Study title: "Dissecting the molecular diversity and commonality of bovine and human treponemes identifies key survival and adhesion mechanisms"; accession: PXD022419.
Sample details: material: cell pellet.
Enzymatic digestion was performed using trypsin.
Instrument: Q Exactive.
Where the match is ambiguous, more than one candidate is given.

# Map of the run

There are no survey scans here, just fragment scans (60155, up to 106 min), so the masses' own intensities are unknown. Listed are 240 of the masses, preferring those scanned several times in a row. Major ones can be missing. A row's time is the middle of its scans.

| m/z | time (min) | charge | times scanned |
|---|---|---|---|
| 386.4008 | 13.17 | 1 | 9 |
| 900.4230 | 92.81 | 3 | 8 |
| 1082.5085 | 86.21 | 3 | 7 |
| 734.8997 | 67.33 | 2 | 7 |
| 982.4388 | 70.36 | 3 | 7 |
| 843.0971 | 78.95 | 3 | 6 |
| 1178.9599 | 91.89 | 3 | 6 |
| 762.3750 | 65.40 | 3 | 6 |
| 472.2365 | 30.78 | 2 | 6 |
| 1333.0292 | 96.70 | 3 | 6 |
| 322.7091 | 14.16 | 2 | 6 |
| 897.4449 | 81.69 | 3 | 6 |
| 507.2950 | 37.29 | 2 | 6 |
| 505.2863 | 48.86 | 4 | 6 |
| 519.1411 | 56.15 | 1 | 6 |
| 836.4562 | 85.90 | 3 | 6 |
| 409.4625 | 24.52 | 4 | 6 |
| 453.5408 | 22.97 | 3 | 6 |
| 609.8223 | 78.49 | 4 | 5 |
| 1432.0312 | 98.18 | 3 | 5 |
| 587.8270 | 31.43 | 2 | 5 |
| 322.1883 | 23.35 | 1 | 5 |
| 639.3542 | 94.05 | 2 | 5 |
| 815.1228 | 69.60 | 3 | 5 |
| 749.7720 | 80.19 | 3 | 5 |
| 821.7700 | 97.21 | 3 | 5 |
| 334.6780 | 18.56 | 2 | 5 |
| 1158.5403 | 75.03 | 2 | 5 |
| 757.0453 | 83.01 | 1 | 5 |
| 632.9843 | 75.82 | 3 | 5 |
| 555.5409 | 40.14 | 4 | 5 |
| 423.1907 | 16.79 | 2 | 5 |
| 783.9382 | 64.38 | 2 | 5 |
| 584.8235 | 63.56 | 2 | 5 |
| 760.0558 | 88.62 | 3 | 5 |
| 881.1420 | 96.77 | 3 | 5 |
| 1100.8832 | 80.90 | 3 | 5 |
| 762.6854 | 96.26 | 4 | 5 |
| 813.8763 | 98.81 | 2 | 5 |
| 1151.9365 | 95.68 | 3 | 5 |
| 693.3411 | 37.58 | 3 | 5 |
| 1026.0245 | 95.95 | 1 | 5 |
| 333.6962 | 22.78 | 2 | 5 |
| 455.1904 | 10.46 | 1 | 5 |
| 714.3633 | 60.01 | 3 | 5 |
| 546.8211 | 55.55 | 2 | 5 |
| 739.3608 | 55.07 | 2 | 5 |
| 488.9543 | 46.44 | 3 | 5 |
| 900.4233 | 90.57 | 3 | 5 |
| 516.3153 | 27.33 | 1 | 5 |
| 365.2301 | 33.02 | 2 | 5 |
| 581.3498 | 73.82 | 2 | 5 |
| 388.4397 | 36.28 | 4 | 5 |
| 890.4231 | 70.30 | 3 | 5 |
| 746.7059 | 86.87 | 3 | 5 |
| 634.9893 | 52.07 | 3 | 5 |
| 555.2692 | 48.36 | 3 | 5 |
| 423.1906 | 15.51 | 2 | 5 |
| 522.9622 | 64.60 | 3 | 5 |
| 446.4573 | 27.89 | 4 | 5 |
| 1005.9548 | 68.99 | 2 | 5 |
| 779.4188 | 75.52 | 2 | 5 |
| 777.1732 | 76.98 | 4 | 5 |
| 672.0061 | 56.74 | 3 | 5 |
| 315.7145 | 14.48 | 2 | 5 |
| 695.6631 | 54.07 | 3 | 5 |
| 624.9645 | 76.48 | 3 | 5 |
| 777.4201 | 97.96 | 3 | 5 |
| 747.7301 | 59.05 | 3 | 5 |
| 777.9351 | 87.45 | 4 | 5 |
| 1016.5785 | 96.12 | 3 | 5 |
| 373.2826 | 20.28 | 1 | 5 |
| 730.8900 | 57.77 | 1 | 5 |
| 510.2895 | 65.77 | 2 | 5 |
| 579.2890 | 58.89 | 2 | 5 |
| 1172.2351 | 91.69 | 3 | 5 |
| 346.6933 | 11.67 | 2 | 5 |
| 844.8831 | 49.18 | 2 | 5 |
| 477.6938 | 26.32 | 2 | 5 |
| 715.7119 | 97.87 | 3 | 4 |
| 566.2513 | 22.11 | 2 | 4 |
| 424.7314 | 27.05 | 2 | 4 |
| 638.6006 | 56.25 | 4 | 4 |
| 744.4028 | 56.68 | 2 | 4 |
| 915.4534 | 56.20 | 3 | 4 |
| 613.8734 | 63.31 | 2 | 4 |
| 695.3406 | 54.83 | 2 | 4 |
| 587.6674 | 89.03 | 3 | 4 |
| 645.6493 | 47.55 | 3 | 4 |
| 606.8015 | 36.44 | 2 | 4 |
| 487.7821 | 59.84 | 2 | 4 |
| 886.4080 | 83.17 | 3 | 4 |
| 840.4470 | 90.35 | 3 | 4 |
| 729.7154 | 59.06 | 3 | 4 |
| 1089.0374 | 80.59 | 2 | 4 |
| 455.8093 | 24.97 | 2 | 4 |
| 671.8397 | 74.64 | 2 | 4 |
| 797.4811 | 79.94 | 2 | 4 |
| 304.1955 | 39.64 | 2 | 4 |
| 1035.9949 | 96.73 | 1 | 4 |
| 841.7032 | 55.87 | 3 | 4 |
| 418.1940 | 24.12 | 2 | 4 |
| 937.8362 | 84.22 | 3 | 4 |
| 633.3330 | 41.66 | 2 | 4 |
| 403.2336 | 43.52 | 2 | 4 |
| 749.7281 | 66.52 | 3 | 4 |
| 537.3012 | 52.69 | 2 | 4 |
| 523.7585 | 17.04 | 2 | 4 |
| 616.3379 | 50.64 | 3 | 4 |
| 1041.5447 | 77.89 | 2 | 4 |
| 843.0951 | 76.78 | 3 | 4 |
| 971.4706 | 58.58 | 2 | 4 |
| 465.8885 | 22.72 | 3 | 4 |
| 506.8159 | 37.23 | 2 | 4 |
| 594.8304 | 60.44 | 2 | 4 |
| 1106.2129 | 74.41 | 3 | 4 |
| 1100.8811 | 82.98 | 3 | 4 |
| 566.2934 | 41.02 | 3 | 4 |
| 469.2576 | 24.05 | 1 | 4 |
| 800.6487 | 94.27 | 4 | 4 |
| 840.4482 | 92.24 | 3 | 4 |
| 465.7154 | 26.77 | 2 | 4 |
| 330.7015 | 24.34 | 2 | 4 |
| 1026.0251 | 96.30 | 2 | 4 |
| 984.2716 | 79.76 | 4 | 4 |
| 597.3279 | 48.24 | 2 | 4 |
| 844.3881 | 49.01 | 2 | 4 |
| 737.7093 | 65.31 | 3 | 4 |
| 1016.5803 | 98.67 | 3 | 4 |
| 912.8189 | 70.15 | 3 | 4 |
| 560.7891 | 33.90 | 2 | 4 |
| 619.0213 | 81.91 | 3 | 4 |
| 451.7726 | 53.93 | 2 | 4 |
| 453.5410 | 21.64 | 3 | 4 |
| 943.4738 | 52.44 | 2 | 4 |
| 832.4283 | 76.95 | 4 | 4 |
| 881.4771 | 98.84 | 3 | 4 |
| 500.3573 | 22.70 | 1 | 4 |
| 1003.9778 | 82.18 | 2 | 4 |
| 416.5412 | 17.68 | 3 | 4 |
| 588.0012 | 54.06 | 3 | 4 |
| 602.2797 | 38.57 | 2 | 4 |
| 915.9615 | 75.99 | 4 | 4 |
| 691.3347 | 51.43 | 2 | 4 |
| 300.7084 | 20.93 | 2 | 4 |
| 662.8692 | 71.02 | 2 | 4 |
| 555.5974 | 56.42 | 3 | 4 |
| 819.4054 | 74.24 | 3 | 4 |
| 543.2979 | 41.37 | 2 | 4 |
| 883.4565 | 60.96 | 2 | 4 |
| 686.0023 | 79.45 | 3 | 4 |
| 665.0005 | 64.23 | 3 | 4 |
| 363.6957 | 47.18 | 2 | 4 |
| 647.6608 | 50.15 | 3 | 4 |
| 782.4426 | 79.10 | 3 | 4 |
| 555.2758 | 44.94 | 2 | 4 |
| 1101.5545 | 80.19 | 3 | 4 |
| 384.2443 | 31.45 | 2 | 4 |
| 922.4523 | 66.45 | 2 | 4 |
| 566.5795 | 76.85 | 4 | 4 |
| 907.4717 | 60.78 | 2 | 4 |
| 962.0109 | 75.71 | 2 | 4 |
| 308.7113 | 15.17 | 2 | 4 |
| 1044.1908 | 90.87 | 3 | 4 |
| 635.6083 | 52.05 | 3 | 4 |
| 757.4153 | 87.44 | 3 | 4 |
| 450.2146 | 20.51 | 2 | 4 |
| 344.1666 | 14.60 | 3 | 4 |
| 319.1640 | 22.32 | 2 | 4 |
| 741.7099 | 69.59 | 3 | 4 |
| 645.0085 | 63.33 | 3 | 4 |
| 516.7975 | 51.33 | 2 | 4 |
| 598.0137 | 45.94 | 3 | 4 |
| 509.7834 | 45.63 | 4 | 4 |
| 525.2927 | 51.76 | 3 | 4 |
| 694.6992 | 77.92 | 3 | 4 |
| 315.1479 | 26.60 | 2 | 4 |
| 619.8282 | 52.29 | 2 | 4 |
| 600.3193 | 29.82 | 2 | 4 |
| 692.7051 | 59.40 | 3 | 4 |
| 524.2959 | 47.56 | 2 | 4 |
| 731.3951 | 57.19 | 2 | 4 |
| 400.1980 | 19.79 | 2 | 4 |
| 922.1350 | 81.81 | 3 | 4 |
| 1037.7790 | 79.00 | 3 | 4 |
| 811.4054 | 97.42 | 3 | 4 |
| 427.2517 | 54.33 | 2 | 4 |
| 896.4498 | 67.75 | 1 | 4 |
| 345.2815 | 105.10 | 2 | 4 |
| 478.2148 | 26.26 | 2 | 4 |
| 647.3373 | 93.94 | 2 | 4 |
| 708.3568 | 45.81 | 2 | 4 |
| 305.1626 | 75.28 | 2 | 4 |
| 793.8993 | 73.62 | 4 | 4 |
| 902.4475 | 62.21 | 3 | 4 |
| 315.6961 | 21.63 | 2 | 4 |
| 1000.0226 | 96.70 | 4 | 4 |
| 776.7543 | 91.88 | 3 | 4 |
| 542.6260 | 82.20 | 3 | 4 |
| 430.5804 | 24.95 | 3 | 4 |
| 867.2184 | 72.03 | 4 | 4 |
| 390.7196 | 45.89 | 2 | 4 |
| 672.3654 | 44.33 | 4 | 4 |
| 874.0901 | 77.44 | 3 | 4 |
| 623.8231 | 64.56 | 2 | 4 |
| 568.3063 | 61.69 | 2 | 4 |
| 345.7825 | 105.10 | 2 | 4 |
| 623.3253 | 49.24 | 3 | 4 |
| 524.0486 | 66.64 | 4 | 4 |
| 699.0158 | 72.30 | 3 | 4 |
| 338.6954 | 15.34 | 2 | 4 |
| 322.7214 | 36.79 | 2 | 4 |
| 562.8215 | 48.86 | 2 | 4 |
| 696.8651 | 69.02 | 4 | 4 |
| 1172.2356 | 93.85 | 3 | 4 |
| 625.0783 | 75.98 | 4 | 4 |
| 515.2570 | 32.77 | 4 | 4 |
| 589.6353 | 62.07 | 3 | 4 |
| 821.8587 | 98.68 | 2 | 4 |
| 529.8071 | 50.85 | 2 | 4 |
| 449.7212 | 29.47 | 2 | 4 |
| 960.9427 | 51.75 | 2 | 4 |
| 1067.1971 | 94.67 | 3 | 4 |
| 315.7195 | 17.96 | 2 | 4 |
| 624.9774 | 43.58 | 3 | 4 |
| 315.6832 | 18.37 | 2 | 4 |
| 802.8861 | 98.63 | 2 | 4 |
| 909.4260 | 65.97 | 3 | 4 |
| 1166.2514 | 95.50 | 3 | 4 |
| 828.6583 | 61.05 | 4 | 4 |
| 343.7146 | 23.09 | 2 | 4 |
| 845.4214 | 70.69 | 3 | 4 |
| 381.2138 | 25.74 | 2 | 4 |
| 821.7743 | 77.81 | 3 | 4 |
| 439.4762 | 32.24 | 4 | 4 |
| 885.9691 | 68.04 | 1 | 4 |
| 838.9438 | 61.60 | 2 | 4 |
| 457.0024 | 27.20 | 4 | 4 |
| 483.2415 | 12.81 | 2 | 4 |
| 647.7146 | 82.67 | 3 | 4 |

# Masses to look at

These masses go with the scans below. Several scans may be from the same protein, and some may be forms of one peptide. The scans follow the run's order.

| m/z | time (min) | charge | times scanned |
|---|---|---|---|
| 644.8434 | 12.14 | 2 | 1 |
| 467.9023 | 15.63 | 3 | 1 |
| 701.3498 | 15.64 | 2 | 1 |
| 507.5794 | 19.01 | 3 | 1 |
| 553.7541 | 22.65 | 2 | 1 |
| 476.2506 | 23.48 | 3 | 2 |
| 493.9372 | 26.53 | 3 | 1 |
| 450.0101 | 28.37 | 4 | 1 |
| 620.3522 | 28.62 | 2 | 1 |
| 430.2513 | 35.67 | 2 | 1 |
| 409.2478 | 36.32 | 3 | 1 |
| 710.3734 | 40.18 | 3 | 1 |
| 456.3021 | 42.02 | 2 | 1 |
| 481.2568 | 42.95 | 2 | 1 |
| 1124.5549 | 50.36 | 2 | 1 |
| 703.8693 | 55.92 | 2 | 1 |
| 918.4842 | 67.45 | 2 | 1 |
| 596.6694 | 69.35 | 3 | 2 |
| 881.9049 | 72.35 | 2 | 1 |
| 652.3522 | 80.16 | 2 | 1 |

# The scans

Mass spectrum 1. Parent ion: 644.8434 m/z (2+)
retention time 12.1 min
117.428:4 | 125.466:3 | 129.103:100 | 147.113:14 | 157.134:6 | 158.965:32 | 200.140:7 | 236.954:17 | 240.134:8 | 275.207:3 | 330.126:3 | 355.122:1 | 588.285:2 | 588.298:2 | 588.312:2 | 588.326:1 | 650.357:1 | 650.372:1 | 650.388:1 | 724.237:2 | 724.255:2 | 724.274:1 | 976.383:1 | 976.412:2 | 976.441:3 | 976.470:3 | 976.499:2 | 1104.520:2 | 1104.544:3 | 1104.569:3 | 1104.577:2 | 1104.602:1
ID: unknown

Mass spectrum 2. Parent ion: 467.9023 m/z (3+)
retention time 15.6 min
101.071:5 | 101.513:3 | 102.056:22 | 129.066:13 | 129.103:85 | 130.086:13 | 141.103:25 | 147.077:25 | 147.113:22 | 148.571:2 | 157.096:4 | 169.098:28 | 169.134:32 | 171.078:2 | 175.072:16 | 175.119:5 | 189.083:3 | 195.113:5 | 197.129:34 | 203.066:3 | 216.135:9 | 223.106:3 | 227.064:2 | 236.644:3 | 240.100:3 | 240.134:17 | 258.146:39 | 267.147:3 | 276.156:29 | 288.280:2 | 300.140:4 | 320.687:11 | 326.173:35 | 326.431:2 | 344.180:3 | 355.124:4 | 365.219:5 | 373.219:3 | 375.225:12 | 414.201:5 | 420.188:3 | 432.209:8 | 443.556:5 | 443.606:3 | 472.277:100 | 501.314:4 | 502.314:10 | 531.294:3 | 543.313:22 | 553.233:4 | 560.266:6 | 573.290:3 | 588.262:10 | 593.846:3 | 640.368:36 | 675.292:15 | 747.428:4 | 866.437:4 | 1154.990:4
ID: SSKEQDSPAPVEK
Confidence: 99%
Also possible: none close
Source protein: Hsp70 family protein (FUT82_10925, A0A0B7GT10, Treponema phagedenis)
Fragment matches: immonium Q at 101.07, immonium E at 102.06, y1-H2O+ at 129.10, y1-NH3+ at 130.09, PA-CO internal at 141.10, a2+ at 147.08, y1+ at 147.11, PA internal at 169.10, PV-CO internal at 169.13, b2+ at 175.07, PV internal at 197.13, DS internal at 203.07, SK internal at 216.14, y4++ at 236.64, y2-H2O+ at 258.15, y2+ at 276.16, y6++ at 320.69, PVE internal at 326.17, PAPV internal at 365.22, y3+ at 375.23, b4-H2O+ at 414.20, b4+ at 432.21, y4+ at 472.28, y5+ at 543.31, b5+ at 560.27, y6+ at 640.37, b6+ at 675.29

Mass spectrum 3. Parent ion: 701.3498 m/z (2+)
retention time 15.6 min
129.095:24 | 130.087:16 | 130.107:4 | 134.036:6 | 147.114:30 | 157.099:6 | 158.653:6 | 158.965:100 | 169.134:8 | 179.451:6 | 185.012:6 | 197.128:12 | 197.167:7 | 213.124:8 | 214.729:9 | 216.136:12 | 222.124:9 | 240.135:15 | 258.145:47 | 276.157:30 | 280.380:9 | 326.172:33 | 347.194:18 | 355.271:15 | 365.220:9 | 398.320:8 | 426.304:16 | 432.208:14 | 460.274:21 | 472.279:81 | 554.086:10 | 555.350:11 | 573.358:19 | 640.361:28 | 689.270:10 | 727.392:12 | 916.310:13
Same neutral mass as scan 2, in a different charge state and at about the same time. Recurring here: that scan's b4+, y1+, y2+, y4+ and y6+.
ID: SSKEQDSPAPVEK
Confidence: 99%
Also possible: none close
Source protein: Hsp70 family protein (FUT82_10925, A0A0B7GT10, Treponema phagedenis)
Fragment matches: y1-NH3+ at 130.09, y1+ at 147.11, y2-H2O+ at 258.15, y2+ at 276.16, PVE internal at 326.17, PAPV internal at 365.22, b4+ at 432.21, y4+ at 472.28, y6+ at 640.36, y7+ at 727.39

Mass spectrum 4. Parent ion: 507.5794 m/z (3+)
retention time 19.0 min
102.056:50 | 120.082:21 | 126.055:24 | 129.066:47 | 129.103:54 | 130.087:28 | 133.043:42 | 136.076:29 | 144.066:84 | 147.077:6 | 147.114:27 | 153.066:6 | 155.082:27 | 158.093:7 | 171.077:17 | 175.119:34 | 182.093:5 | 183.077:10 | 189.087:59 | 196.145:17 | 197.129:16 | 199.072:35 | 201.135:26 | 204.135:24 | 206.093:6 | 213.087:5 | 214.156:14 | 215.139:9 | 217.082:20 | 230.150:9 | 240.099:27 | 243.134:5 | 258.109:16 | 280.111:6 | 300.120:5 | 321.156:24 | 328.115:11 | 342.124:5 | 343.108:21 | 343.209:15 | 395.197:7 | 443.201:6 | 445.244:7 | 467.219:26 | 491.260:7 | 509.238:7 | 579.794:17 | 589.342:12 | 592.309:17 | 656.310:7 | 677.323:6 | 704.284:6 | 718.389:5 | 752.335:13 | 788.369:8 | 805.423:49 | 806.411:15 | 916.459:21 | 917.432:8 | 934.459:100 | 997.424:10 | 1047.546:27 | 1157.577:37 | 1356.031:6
ID: DTEQIESERTQGK
Confidence: 99%
Also possible: none close
Source protein: Hsp70 family protein (FUT82_10925, A0A0B7GT10, Treponema phagedenis)
Fragment matches: immonium E at 102.06, y1-H2O+ at 129.10, y1-NH3+ at 130.09, y1+ at 147.11, a2+ at 189.09, b2-H2O+ at 199.07, y2+ at 204.14, b2+ at 217.08, b3-H2O+ at 328.12, y10-NH3++ at 579.79, y5+ at 589.34, y6+ at 718.39, y7+ at 805.42, y8-H2O+ at 916.46, y8-NH3+ at 917.43, y8+ at 934.46, y9+ at 1047.55

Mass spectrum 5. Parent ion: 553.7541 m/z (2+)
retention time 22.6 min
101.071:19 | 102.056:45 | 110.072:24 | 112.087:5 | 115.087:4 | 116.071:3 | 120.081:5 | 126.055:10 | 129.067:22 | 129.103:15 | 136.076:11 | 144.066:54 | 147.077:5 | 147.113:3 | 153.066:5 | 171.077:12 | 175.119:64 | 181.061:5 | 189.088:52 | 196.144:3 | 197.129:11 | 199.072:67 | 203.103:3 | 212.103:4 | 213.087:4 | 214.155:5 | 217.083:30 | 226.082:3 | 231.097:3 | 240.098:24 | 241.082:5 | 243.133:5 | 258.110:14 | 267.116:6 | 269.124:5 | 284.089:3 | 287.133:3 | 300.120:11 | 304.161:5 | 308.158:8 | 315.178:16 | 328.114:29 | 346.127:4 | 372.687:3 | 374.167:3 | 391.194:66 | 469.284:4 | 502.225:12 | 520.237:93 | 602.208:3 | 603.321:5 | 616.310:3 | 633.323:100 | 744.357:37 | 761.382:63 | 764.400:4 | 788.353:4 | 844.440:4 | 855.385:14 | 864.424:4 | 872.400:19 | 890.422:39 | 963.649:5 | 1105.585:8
Relative to scan 4, the neutral mass is about 414.22 Da lighter. Recurring here: scan 4's b2+. Moved by the same mass: that scan's y5+ to 175.12 (y1+ here), y6+ to 304.16 (y2+ here), y7+ to 391.19 (y3+ here), y8+ to 520.24 (y4+ here), y9+ to 633.32 (y5+ here).
ID: DTEQIESER
Confidence: 99%
Also possible: none close
Source protein: Hsp70 family protein (FUT82_10925, A0A0B7GT10, Treponema phagedenis)
Fragment matches: immonium Q at 101.07, immonium E at 102.06, immonium R-NH3 at 112.09, y1+ at 175.12, a2+ at 189.09, b2-H2O+ at 199.07, TE-CO internal at 203.10, TE-H2O internal at 213.09, b2+ at 217.08, TE internal at 231.10, EQ-H2O internal at 240.10, IE internal at 243.13, EQ internal at 258.11, y2-NH3+ at 287.13, y2+ at 304.16, y5-H2O++ at 308.16, b3-H2O+ at 328.11, b3+ at 346.13, y3-NH3+ at 374.17, y3+ at 391.19, y4-H2O+ at 502.23, y4+ at 520.24, y5+ at 633.32, y6-NH3+ at 744.36, y6+ at 761.38, y7+ at 890.42

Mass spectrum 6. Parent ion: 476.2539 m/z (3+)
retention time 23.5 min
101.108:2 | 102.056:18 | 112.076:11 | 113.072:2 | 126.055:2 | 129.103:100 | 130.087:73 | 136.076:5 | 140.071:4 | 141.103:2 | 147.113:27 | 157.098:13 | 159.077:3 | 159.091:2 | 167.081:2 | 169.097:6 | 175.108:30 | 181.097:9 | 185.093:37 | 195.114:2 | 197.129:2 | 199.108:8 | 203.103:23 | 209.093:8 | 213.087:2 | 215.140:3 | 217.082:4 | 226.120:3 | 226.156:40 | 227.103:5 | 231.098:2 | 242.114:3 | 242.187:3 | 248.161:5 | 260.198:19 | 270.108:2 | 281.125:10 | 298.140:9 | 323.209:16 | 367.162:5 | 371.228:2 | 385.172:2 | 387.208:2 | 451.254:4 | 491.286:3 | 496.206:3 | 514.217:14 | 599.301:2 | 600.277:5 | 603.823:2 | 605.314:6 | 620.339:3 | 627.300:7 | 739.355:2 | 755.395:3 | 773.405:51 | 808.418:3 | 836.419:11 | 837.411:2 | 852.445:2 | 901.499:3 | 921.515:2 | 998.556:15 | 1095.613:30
ID: TTEPPKPAESEIK
Confidence: 99%
Also possible: none close
Source protein: Hsp70 family protein (FUT82_10925, A0A0B7GT10, Treponema phagedenis)
Fragment matches: immonium K at 101.11, immonium E at 102.06, y1-H2O+ at 129.10, y1-NH3+ at 130.09, PA-CO internal at 141.10, y1+ at 147.11, PA internal at 169.10, a2+ at 175.11, b2-H2O+ at 185.09, PP internal at 195.11, EP-CO internal at 199.11, b2+ at 203.10, EP-H2O internal at 209.09, TE-H2O internal at 213.09, ES internal at 217.08, PK internal at 226.16, EP internal at 227.10, TE internal at 231.10, y2-H2O+ at 242.19, y2+ at 260.20, PAE internal at 298.14, PPK internal at 323.21, y3-H2O+ at 371.23, PAES internal at 385.17, y7++ at 387.21, y8++ at 451.25, PAESE internal at 514.22, y11-H2O++ at 603.82, y5+ at 605.31, PPKPAE internal at 620.34, PAESEI internal at 627.30, y7-H2O+ at 755.40, y7+ at 773.41, y8+ at 901.50, y9+ at 998.56, y10+ at 1095.61

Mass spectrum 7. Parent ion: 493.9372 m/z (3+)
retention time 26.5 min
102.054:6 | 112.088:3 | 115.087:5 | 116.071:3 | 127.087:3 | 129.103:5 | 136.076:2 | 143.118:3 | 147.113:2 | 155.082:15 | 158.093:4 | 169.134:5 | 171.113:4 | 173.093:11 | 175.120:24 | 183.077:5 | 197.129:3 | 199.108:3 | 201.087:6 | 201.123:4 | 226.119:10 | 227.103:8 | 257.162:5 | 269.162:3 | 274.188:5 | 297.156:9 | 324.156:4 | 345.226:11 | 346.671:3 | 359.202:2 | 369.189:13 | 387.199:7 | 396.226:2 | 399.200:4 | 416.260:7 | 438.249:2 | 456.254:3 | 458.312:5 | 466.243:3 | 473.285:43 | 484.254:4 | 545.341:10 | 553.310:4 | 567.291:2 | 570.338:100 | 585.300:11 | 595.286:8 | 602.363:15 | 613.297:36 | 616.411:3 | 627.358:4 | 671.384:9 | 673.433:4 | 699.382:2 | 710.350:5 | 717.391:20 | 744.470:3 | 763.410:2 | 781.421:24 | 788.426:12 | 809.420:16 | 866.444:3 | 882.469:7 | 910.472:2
ID: ETRPEPVTPGAAVR
Confidence: 99%
Also possible: none close
Source protein: Hsp70 family protein (FUT82_10925, A0A0B7GT10, Treponema phagedenis)
Fragment matches: a1+ at 102.05, immonium R-NH3 at 112.09, PG-CO internal at 127.09, AV-CO internal at 143.12, PG internal at 155.08, y1-NH3+ at 158.09, PV-CO internal at 169.13, AV internal at 171.11, y1+ at 175.12, PV internal at 197.13, TP internal at 199.11, VT internal at 201.12, PGA internal at 226.12, PE internal at 227.10, y2-NH3+ at 257.16, y2+ at 274.19, PGAA internal at 297.16, PEP internal at 324.16, y3+ at 345.23, b6-H2O++ at 346.67, a3+ at 359.20, b3-H2O+ at 369.19, b3+ at 387.20, PGAAV internal at 396.23, y4+ at 416.26, y5-NH3+ at 456.25, b4-H2O+ at 466.24, y5+ at 473.29, b4+ at 484.25, y6-NH3+ at 553.31, y6+ at 570.34, a5+ at 585.30, b5-H2O+ at 595.29, b5+ at 613.30, y7+ at 671.38, b6+ at 710.35, a7+ at 781.42, b7+ at 809.42, a8+ at 882.47, b8+ at 910.47

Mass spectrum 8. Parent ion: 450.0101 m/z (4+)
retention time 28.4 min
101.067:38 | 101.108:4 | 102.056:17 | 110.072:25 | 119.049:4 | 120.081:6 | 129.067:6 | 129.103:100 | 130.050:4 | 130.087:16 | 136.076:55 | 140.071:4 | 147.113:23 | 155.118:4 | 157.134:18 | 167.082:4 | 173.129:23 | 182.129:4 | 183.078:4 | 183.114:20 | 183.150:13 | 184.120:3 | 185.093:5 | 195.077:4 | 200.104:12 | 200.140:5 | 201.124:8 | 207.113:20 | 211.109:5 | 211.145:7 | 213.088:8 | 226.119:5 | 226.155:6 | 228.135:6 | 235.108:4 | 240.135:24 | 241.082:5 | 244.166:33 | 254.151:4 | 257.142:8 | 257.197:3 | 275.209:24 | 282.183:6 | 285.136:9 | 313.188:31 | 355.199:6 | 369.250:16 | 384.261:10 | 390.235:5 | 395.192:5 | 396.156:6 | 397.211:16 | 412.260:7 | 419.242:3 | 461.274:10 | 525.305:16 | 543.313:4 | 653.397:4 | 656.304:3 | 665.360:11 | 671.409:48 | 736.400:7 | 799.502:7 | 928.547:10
ID: LAQVQETVEKPIADKK
Confidence: 99%
Also possible: none close
Source protein: Hsp70 family protein (FUT82_10925, A0A0B7GT10, Treponema phagedenis)
Fragment matches: immonium K at 101.11, immonium E at 102.06, y1-H2O+ at 129.10, y1-NH3+ at 130.09, y1+ at 147.11, a2+ at 157.13, y2-H2O+ at 257.20, y2+ at 275.21, PIA internal at 282.18, b3+ at 313.19, EKP internal at 355.20, a4+ at 384.26, y3+ at 390.24, PIAD internal at 397.21, b4+ at 412.26, y4+ at 461.27, PIADK internal at 525.31, y6-H2O+ at 653.40, y6+ at 671.41, y7+ at 799.50, y8+ at 928.55

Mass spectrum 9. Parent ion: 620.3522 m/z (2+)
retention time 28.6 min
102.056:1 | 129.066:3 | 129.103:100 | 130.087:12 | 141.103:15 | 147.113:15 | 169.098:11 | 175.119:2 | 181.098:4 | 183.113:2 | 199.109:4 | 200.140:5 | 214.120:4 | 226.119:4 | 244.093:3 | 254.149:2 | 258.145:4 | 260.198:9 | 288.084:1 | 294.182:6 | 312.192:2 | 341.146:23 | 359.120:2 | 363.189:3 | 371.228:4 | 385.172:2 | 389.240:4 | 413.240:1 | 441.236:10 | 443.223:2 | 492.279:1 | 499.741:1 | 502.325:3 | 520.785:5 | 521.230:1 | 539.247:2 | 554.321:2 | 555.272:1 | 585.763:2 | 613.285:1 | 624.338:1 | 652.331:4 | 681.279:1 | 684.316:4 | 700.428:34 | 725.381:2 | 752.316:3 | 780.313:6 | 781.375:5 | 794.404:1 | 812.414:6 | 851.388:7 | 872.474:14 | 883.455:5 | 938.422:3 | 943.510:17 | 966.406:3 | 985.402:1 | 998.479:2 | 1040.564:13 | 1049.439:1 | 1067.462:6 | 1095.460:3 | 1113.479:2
ID: AKPAGDPTIELK
Confidence: 99%
Also possible: none close
Source protein: Hsp70 family protein (FUT82_10925, A0A0B7GT10, Treponema phagedenis)
Fragment matches: immonium E at 102.06, y1-H2O+ at 129.10, y1-NH3+ at 130.09, y1+ at 147.11, b2-NH3+ at 183.11, b2+ at 200.14, PAG internal at 226.12, AGD internal at 244.09, y2+ at 260.20, PTI-H2O internal at 294.18, PTI internal at 312.19, PAGD internal at 341.15, y3-H2O+ at 371.23, y3+ at 389.24, PTIE internal at 441.24, y4+ at 502.33, y10++ at 520.79, PAGDPT internal at 539.25, PTIEL internal at 554.32, y6+ at 700.43, y8+ at 872.47, y9+ at 943.51, y10+ at 1040.56

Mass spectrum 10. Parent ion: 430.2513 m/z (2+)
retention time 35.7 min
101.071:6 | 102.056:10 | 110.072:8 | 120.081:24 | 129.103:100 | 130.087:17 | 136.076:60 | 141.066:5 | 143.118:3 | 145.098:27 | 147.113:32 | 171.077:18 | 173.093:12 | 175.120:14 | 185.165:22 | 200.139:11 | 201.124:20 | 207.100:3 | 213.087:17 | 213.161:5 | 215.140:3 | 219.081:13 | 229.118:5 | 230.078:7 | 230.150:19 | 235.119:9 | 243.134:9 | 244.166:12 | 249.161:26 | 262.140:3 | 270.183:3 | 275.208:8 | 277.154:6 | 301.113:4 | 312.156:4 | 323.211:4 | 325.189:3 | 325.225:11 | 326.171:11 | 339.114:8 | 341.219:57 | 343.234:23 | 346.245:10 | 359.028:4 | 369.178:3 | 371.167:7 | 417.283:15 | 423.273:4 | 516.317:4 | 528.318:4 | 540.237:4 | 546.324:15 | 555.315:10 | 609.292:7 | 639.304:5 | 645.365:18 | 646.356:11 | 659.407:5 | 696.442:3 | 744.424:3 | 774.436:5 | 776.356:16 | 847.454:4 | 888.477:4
ID: YIEIPPK
Confidence: 99%
Also possible: none close
Source protein: Hsp70 family protein (FUT82_10925, A0A0B7GT10, Treponema phagedenis)
Fragment matches: immonium E at 102.06, y1-H2O+ at 129.10, y1-NH3+ at 130.09, immonium Y at 136.08, y1+ at 147.11, y2+ at 244.17, a2+ at 249.16, b2+ at 277.15, y3-H2O+ at 323.21, y3+ at 341.22
Probable second peptide in the scan: TKLPDVTANDLEAAKK (4+, m/z 429.24): b2+ at 230.15, y2+ at 275.21, b3+ at 343.23, y3+ at 346.25, y4+ at 417.28, y5+ at 546.32, b5+ at 555.32, y6+ at 659.41, y7+ at 774.44, y8+ at 888.48

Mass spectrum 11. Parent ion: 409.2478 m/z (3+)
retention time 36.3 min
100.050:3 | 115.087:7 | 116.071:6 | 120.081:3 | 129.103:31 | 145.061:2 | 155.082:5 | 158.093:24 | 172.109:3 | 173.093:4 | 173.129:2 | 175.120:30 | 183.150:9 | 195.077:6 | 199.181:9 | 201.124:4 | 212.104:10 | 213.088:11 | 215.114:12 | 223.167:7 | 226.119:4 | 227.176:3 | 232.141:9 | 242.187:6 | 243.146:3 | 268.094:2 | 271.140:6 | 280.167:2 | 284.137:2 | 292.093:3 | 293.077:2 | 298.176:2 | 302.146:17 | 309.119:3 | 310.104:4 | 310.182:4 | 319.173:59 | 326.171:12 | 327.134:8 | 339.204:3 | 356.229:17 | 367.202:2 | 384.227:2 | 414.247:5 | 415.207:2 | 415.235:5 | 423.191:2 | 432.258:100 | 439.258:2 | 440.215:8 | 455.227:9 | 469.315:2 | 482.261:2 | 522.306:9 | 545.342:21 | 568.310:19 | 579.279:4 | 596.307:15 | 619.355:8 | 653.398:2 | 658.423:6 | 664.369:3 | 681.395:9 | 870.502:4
ID: IKNPDLIISGR
Confidence: 98%
Also possible: none close
Source protein: Hsp70 family protein (FUT82_10925, A0A0B7GT10, Treponema phagedenis)
Fragment matches: SG internal at 145.06, y1-NH3+ at 158.09, IS-CO internal at 173.13, y1+ at 175.12, LI-CO internal at 199.18, IS internal at 201.12, NP internal at 212.10, PD internal at 213.09, y2-NH3+ at 215.11, LI internal at 227.18, y2+ at 232.14, b2+ at 242.19, KN internal at 243.15, y3-NH3+ at 302.15, y3+ at 319.17, PDL internal at 326.17, b3-NH3+ at 339.20, b3+ at 356.23, y4-H2O+ at 414.25, y4-NH3+ at 415.24, y4+ at 432.26, PDLI internal at 439.26, NPDL internal at 440.22, KNPD internal at 455.23, y5+ at 545.34, b5+ at 568.31, a6+ at 653.40, y6+ at 658.42, b6-NH3+ at 664.37, b6+ at 681.40, y8+ at 870.50

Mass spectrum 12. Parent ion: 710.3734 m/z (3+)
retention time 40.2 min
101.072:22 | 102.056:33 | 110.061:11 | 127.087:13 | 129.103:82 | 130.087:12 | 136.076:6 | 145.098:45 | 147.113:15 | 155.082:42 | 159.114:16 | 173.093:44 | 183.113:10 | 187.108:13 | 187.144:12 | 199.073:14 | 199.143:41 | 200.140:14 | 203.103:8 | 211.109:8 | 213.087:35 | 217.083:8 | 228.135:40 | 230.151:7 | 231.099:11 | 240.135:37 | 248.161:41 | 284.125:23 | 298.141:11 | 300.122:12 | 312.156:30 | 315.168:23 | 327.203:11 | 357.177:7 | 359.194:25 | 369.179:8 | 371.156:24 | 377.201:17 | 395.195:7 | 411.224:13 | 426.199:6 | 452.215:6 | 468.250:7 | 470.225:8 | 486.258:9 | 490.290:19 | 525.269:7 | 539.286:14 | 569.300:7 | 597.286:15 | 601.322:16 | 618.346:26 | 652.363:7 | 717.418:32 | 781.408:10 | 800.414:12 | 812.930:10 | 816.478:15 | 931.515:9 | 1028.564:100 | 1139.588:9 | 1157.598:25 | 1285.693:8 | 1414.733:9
ID: ATESVQVEKEPDVVQIETK
Confidence: 99%
Also possible: none close
Source protein: Hsp70 family protein (FUT82_10925, A0A0B7GT10, Treponema phagedenis)
Fragment matches: immonium Q at 101.07, immonium E at 102.06, y1-H2O+ at 129.10, y1-NH3+ at 130.09, a2+ at 145.10, y1+ at 147.11, b2-H2O+ at 155.08, SV-CO internal at 159.11, b2+ at 173.09, SV internal at 187.11, ES-H2O internal at 199.07, VV internal at 199.14, VQ-CO internal at 200.14, TE-CO internal at 203.10, PD internal at 213.09, ES internal at 217.08, VQ internal at 228.14, y2-H2O+ at 230.15, TE internal at 231.10, y2+ at 248.16, b3-H2O+ at 284.13, PDV internal at 312.16, SVQ internal at 315.17, VQV internal at 327.20, QVE internal at 357.18, y3-H2O+ at 359.19, b4-H2O+ at 371.16, y3+ at 377.20, PDVV internal at 411.22, b5-H2O+ at 470.23, VEKE internal at 486.26, y4+ at 490.29, PDVVQ internal at 539.29, y5-NH3+ at 601.32, y5+ at 618.35, PDVVQI internal at 652.36, y6+ at 717.42, y14-NH3++ at 812.93, y7+ at 816.48, y8+ at 931.52, y9+ at 1028.56, y10-H2O+ at 1139.59, y10+ at 1157.60, y11+ at 1285.69, y12+ at 1414.73

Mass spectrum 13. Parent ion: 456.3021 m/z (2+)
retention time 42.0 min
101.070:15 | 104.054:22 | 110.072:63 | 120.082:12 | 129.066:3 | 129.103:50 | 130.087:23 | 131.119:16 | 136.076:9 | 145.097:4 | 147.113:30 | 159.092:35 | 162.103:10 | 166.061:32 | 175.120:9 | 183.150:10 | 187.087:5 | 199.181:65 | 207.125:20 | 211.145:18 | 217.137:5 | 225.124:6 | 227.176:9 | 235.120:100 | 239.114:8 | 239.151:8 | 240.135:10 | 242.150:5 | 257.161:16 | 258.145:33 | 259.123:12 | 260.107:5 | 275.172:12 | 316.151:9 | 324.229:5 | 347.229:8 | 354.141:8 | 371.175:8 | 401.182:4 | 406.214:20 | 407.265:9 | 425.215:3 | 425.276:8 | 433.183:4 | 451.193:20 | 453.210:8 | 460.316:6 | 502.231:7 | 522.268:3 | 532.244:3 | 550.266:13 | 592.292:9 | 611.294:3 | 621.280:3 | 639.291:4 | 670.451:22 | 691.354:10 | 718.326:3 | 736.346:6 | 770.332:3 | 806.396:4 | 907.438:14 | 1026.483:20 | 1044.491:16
ID: IQPLITVK
Confidence: 90%
Also possible: none close
Source protein: Flagellar secretion chaperone FliS (fliS, A0A0B7GW61, Treponema phagedenis)
Fragment matches: immonium Q at 101.07, y1-H2O+ at 129.10, y1-NH3+ at 130.09, y1+ at 147.11, b2-NH3+ at 225.12, b2+ at 242.15, y3+ at 347.23, y4+ at 460.32, y6+ at 670.45
Probable second peptide in the scan: ILPHTDVWMQK (3+, m/z 456.58): b2+ at 227.18, y2+ at 275.17, b3+ at 324.23, y3+ at 406.21, y4+ at 592.29, y7+ at 907.44, y8+ at 1044.49

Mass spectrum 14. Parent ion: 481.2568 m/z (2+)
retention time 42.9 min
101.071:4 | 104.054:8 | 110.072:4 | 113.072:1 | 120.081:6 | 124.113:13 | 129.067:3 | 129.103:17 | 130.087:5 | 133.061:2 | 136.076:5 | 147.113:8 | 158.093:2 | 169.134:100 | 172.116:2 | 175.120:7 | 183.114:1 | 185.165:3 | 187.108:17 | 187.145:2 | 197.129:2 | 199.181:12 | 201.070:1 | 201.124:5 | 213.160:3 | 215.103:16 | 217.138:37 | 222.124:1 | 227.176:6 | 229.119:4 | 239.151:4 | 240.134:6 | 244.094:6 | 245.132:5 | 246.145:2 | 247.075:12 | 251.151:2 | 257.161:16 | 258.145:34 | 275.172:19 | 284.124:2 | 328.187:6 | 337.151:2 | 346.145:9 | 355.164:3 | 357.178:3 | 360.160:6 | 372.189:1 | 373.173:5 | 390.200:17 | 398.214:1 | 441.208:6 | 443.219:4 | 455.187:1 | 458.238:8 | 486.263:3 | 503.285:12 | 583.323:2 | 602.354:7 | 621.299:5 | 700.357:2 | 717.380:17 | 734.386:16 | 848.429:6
ID: LMDVLDQK
Confidence: 99%
Also possible: none close
Source protein: HPF/RaiA family ribosome-associated protein (FUT82_00310, A0A0B7H088, Treponema phagedenis)
Fragment matches: immonium Q at 101.07, immonium M at 104.05, y1-H2O+ at 129.10, y1-NH3+ at 130.09, y1+ at 147.11, a2+ at 217.14, b2+ at 245.13, y2-H2O+ at 257.16, y2-NH3+ at 258.15, y2+ at 275.17, DVL internal at 328.19, MDV internal at 346.15, LDQ internal at 357.18, b3+ at 360.16, y3-H2O+ at 372.19, y3-NH3+ at 373.17, y3+ at 390.20, y4+ at 503.29, y5+ at 602.35, y6-NH3+ at 700.36, y6+ at 717.38, y7+ at 848.43

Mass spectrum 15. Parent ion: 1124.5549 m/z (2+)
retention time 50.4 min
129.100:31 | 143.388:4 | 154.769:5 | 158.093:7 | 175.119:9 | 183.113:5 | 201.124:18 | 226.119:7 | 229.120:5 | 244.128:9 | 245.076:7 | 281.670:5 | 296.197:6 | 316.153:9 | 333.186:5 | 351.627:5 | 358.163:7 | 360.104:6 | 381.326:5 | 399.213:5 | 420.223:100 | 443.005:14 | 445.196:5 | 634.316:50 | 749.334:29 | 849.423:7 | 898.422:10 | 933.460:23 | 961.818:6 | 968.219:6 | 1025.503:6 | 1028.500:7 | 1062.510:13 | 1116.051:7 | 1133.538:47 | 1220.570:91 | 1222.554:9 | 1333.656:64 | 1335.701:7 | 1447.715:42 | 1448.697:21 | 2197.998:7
ID: LSLDEDKNLSAEAIDVDSGTR
Confidence: 99%
Also possible: none close
Source protein: Hsp70 family protein (FUT82_10925, A0A0B7GT10, Treponema phagedenis)
Fragment matches: y1-NH3+ at 158.09, y1+ at 175.12, b2-H2O+ at 183.11, b2+ at 201.12, LD internal at 229.12, DK internal at 244.13, DE internal at 245.08, b3-H2O+ at 296.20, y3+ at 333.19, LDE internal at 358.16, DED internal at 360.10, y4+ at 420.22, y6+ at 634.32, y7+ at 749.33, b8-NH3+ at 898.42, y9+ at 933.46, b20-H2O++ at 1028.50, y10+ at 1062.51, parent-NH3++ at 1116.05, y11+ at 1133.54, y12+ at 1220.57, y13+ at 1333.66, y14+ at 1447.72

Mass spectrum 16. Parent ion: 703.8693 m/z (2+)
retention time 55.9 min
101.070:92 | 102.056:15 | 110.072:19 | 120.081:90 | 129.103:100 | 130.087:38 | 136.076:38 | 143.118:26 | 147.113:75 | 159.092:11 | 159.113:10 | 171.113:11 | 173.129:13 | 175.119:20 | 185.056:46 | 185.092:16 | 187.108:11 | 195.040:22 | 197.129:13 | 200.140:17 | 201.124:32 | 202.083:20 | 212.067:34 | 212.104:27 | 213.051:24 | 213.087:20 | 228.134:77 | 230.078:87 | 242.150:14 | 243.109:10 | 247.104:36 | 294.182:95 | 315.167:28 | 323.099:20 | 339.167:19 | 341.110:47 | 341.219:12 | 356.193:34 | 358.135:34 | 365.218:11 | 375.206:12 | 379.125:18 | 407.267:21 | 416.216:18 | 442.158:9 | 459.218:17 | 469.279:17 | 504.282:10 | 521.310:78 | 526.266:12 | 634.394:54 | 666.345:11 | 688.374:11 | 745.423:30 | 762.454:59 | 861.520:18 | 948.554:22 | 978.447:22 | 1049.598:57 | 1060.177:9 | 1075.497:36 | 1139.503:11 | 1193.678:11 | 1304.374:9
ID: DNQTSVQINLFK
Confidence: 99%
Also possible: none close
Source protein: Hsp70 family protein (FUT82_10925, A0A0B7GT10, Treponema phagedenis)
Fragment matches: immonium Q at 101.07, immonium F at 120.08, y1-H2O+ at 129.10, y1-NH3+ at 130.09, y1+ at 147.11, SV-CO internal at 159.11, SV internal at 187.11, VQ-CO internal at 200.14, a2+ at 202.08, b2-H2O+ at 212.07, b2-NH3+ at 213.05, VQ internal at 228.13, b2+ at 230.08, QI internal at 242.15, NQ internal at 243.11, y2+ at 294.18, SVQ internal at 315.17, b3-NH3+ at 341.11, VQI internal at 341.22, QIN internal at 356.19, b3+ at 358.14, NLF internal at 375.21, y3+ at 407.27, QTSV internal at 416.22, b4-NH3+ at 442.16, QINL internal at 469.28, y4-NH3+ at 504.28, y4+ at 521.31, y5+ at 634.39, y6-NH3+ at 745.42, y6+ at 762.45, y7+ at 861.52, y8+ at 948.55, y9+ at 1049.60

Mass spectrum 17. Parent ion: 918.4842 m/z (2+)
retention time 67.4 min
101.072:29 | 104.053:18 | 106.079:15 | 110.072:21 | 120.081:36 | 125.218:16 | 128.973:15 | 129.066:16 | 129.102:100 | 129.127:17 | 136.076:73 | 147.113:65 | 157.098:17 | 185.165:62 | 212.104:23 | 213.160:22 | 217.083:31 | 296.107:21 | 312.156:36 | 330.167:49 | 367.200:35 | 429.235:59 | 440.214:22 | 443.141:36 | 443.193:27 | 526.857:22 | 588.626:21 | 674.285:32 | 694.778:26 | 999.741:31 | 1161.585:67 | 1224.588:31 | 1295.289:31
ID: not identified

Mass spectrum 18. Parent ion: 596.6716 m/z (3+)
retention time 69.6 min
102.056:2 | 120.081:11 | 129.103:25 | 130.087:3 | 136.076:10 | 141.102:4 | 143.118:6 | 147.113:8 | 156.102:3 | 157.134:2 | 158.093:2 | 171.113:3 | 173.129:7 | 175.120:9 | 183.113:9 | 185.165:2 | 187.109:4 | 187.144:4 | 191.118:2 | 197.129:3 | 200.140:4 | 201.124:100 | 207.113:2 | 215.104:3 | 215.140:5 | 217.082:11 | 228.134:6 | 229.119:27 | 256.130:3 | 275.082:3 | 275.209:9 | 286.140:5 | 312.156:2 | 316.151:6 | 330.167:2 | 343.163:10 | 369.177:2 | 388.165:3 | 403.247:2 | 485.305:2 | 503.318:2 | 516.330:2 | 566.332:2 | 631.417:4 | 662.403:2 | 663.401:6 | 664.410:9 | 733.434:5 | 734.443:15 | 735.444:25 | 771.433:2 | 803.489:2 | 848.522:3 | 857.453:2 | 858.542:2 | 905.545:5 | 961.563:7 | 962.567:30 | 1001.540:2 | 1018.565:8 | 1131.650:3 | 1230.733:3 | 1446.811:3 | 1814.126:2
ID: DLITDVLC[Carbamidomethyl]NIKLDKK
Confidence: 99%
Also possible: none close
Source protein: HPF/RaiA family ribosome-associated protein (FUT82_00310, A0A0B7H088, Treponema phagedenis)
Fragment matches: y1-H2O+ at 129.10, y1-NH3+ at 130.09, y1+ at 147.11, y3-NH3++ at 187.11, a2+ at 201.12, b2+ at 229.12, y2+ at 275.21, ITD-H2O internal at 312.16, TDV internal at 316.15, ITD internal at 330.17, LC[Carbamidomethyl]N internal at 388.17, y4-H2O+ at 485.31, y4+ at 503.32, y9++ at 566.33, y5+ at 631.42, y13-H2O++ at 771.43, y7+ at 858.54, y8-NH3+ at 1001.54, y8+ at 1018.57, y9+ at 1131.65, y10+ at 1230.73, y12+ at 1446.81

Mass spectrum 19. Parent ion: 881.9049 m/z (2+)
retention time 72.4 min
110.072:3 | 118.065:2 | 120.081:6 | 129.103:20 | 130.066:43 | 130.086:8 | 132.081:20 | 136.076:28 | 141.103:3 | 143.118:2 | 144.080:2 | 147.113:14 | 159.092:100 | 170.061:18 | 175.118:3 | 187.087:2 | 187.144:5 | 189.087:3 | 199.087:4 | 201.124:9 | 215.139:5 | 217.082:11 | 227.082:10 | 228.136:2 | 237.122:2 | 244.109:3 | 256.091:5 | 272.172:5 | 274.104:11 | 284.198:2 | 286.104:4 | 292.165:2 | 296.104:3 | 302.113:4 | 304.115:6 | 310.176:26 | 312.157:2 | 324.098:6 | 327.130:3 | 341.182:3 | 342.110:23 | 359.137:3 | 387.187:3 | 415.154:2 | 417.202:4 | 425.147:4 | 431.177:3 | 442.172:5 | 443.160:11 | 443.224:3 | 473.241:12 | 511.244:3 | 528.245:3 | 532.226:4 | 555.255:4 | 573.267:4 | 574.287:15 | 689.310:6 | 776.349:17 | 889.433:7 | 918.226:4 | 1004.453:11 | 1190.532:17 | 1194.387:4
ID: WGDTLWDLSDTYYK
Confidence: 99%
Also possible: none close
Source protein: Hsp70 family protein (FUT82_10925, A0A0B7GT10, Treponema phagedenis)
Fragment matches: y1-H2O+ at 129.10, y1-NH3+ at 130.09, immonium Y at 136.08, y1+ at 147.11, immonium W at 159.09, TL-CO internal at 187.14, DT-CO internal at 189.09, LS internal at 201.12, TL internal at 215.14, DT internal at 217.08, b2+ at 244.11, GDT-H2O internal at 256.09, GDT internal at 274.10, SDT-H2O internal at 286.10, y2-H2O+ at 292.17, WD internal at 302.11, SDT internal at 304.12, y2+ at 310.18, b3+ at 359.14, GDTL internal at 387.19, DLSD internal at 431.18, b4-H2O+ at 442.17, y3+ at 473.24, b5-H2O+ at 555.26, b5+ at 573.27, y4+ at 574.29, y5+ at 689.31, y6+ at 776.35, y7+ at 889.43, y8+ at 1004.45, y9+ at 1190.53

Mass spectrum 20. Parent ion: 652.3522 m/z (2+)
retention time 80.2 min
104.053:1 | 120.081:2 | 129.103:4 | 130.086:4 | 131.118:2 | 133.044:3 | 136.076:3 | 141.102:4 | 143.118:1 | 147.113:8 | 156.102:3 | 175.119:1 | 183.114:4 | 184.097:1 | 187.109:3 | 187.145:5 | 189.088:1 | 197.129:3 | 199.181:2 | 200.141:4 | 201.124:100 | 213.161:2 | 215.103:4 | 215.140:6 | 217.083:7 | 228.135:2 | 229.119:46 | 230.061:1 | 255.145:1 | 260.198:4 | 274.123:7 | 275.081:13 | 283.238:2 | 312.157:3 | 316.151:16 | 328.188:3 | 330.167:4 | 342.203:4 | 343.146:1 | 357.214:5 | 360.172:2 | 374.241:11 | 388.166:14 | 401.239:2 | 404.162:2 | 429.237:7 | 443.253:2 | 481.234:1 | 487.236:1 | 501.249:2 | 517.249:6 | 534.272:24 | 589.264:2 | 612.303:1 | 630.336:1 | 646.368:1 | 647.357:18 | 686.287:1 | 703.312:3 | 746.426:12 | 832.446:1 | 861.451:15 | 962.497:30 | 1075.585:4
Compared with scan 18, the neutral mass is about 484.30 Da lighter. Shared peaks include that scan's b2+ and y1+. Moved by the same mass: scan 18's y7+ to 374.24 (y3+ here), y8+ to 534.27 (y4+ here), y9+ to 647.36 (y5+ here), y10+ to 746.43 (y6+ here), y12+ to 962.50 (y8+ here).
ID: DLITDVLC[Carbamidomethyl]NIK
Confidence: 99%
Also possible: none close
Source protein: HPF/RaiA family ribosome-associated protein (FUT82_00310, A0A0B7H088, Treponema phagedenis)
Fragment matches: y1-H2O+ at 129.10, y1-NH3+ at 130.09, immonium C(cam) at 133.04, y1+ at 147.11, DV-CO internal at 187.11, IT-CO internal at 187.15, TD-CO internal at 189.09, IT-H2O internal at 197.13, NI-CO internal at 200.14, a2+ at 201.12, VL internal at 213.16, DV internal at 215.10, IT internal at 215.14, TD internal at 217.08, NI internal at 228.14, b2+ at 229.12, y2+ at 260.20, LC[Carbamidomethyl] internal at 274.12, C[Carbamidomethyl]N internal at 275.08, ITD-H2O internal at 312.16, TDV internal at 316.15, DVL internal at 328.19, ITD internal at 330.17, b3+ at 342.20, y3-NH3+ at 357.21, y3+ at 374.24, LC[Carbamidomethyl]N internal at 388.17, ITDV internal at 429.24, b4+ at 443.25, VLC[Carbamidomethyl]N internal at 487.24, LC[Carbamidomethyl]NI internal at 501.25, y4-NH3+ at 517.25, y4+ at 534.27, y5-NH3+ at 630.34, y5+ at 647.36, y6+ at 746.43, y7+ at 861.45, y8+ at 962.50, y9+ at 1075.59

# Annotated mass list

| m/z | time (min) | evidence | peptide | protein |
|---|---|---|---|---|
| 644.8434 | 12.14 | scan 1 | unlabelled | - |
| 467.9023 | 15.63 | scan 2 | SSKEQDSPAPVEK | Hsp70 family protein (A0A0B7GT10) |
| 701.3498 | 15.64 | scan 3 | SSKEQDSPAPVEK | Hsp70 family protein (A0A0B7GT10) |
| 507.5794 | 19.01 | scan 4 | DTEQIESERTQGK | Hsp70 family protein (A0A0B7GT10) |
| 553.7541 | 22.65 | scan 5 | DTEQIESER | Hsp70 family protein (A0A0B7GT10) |
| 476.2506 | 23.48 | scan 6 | TTEPPKPAESEIK | Hsp70 family protein (A0A0B7GT10) |
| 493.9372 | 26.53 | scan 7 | ETRPEPVTPGAAVR | Hsp70 family protein (A0A0B7GT10) |
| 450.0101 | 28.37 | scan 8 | LAQVQETVEKPIADKK | Hsp70 family protein (A0A0B7GT10) |
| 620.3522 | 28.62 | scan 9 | AKPAGDPTIELK | Hsp70 family protein (A0A0B7GT10) |
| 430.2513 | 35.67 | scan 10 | YIEIPPK | Hsp70 family protein (A0A0B7GT10) |
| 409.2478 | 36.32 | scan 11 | IKNPDLIISGR | Hsp70 family protein (A0A0B7GT10) |
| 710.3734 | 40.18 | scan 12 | ATESVQVEKEPDVVQIETK | Hsp70 family protein (A0A0B7GT10) |
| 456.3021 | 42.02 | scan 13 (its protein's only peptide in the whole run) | IQPLITVK | fliS (rests on one peptide) |
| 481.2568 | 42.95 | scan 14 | LMDVLDQK | HPF/RaiA family ribosome-associated protein (A0A0B7H088) |
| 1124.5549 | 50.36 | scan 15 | LSLDEDKNLSAEAIDVDSGTR | Hsp70 family protein (A0A0B7GT10) |
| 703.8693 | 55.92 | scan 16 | DNQTSVQINLFK | Hsp70 family protein (A0A0B7GT10) |
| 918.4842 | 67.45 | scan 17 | unlabelled | - |
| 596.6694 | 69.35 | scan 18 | DLITDVLC[Carbamidomethyl]NIKLDKK | HPF/RaiA family ribosome-associated protein (A0A0B7H088) |
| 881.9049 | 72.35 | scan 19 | WGDTLWDLSDTYYK | Hsp70 family protein (A0A0B7GT10) |
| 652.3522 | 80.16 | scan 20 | DLITDVLC[Carbamidomethyl]NIK | HPF/RaiA family ribosome-associated protein (A0A0B7H088) |

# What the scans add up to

- Scans 2, 3, 4, 5, 6, 7, 8, 9, 10, 11, 12, 15, 16 and 19: 13 peptides of Hsp70 family protein (FUT82_10925, A0A0B7GT10, Treponema phagedenis). These scans cover residues 35-46, 66-98, 198-210, 216-260, 283-312, 317-330 and 344-361 of its 361 residues.
- Scans 14, 18 and 20: 3 peptides of HPF/RaiA family ribosome-associated protein (FUT82_00310, A0A0B7H088, Treponema phagedenis). These scans cover residues 32-46 and 76-83 of its 95 residues.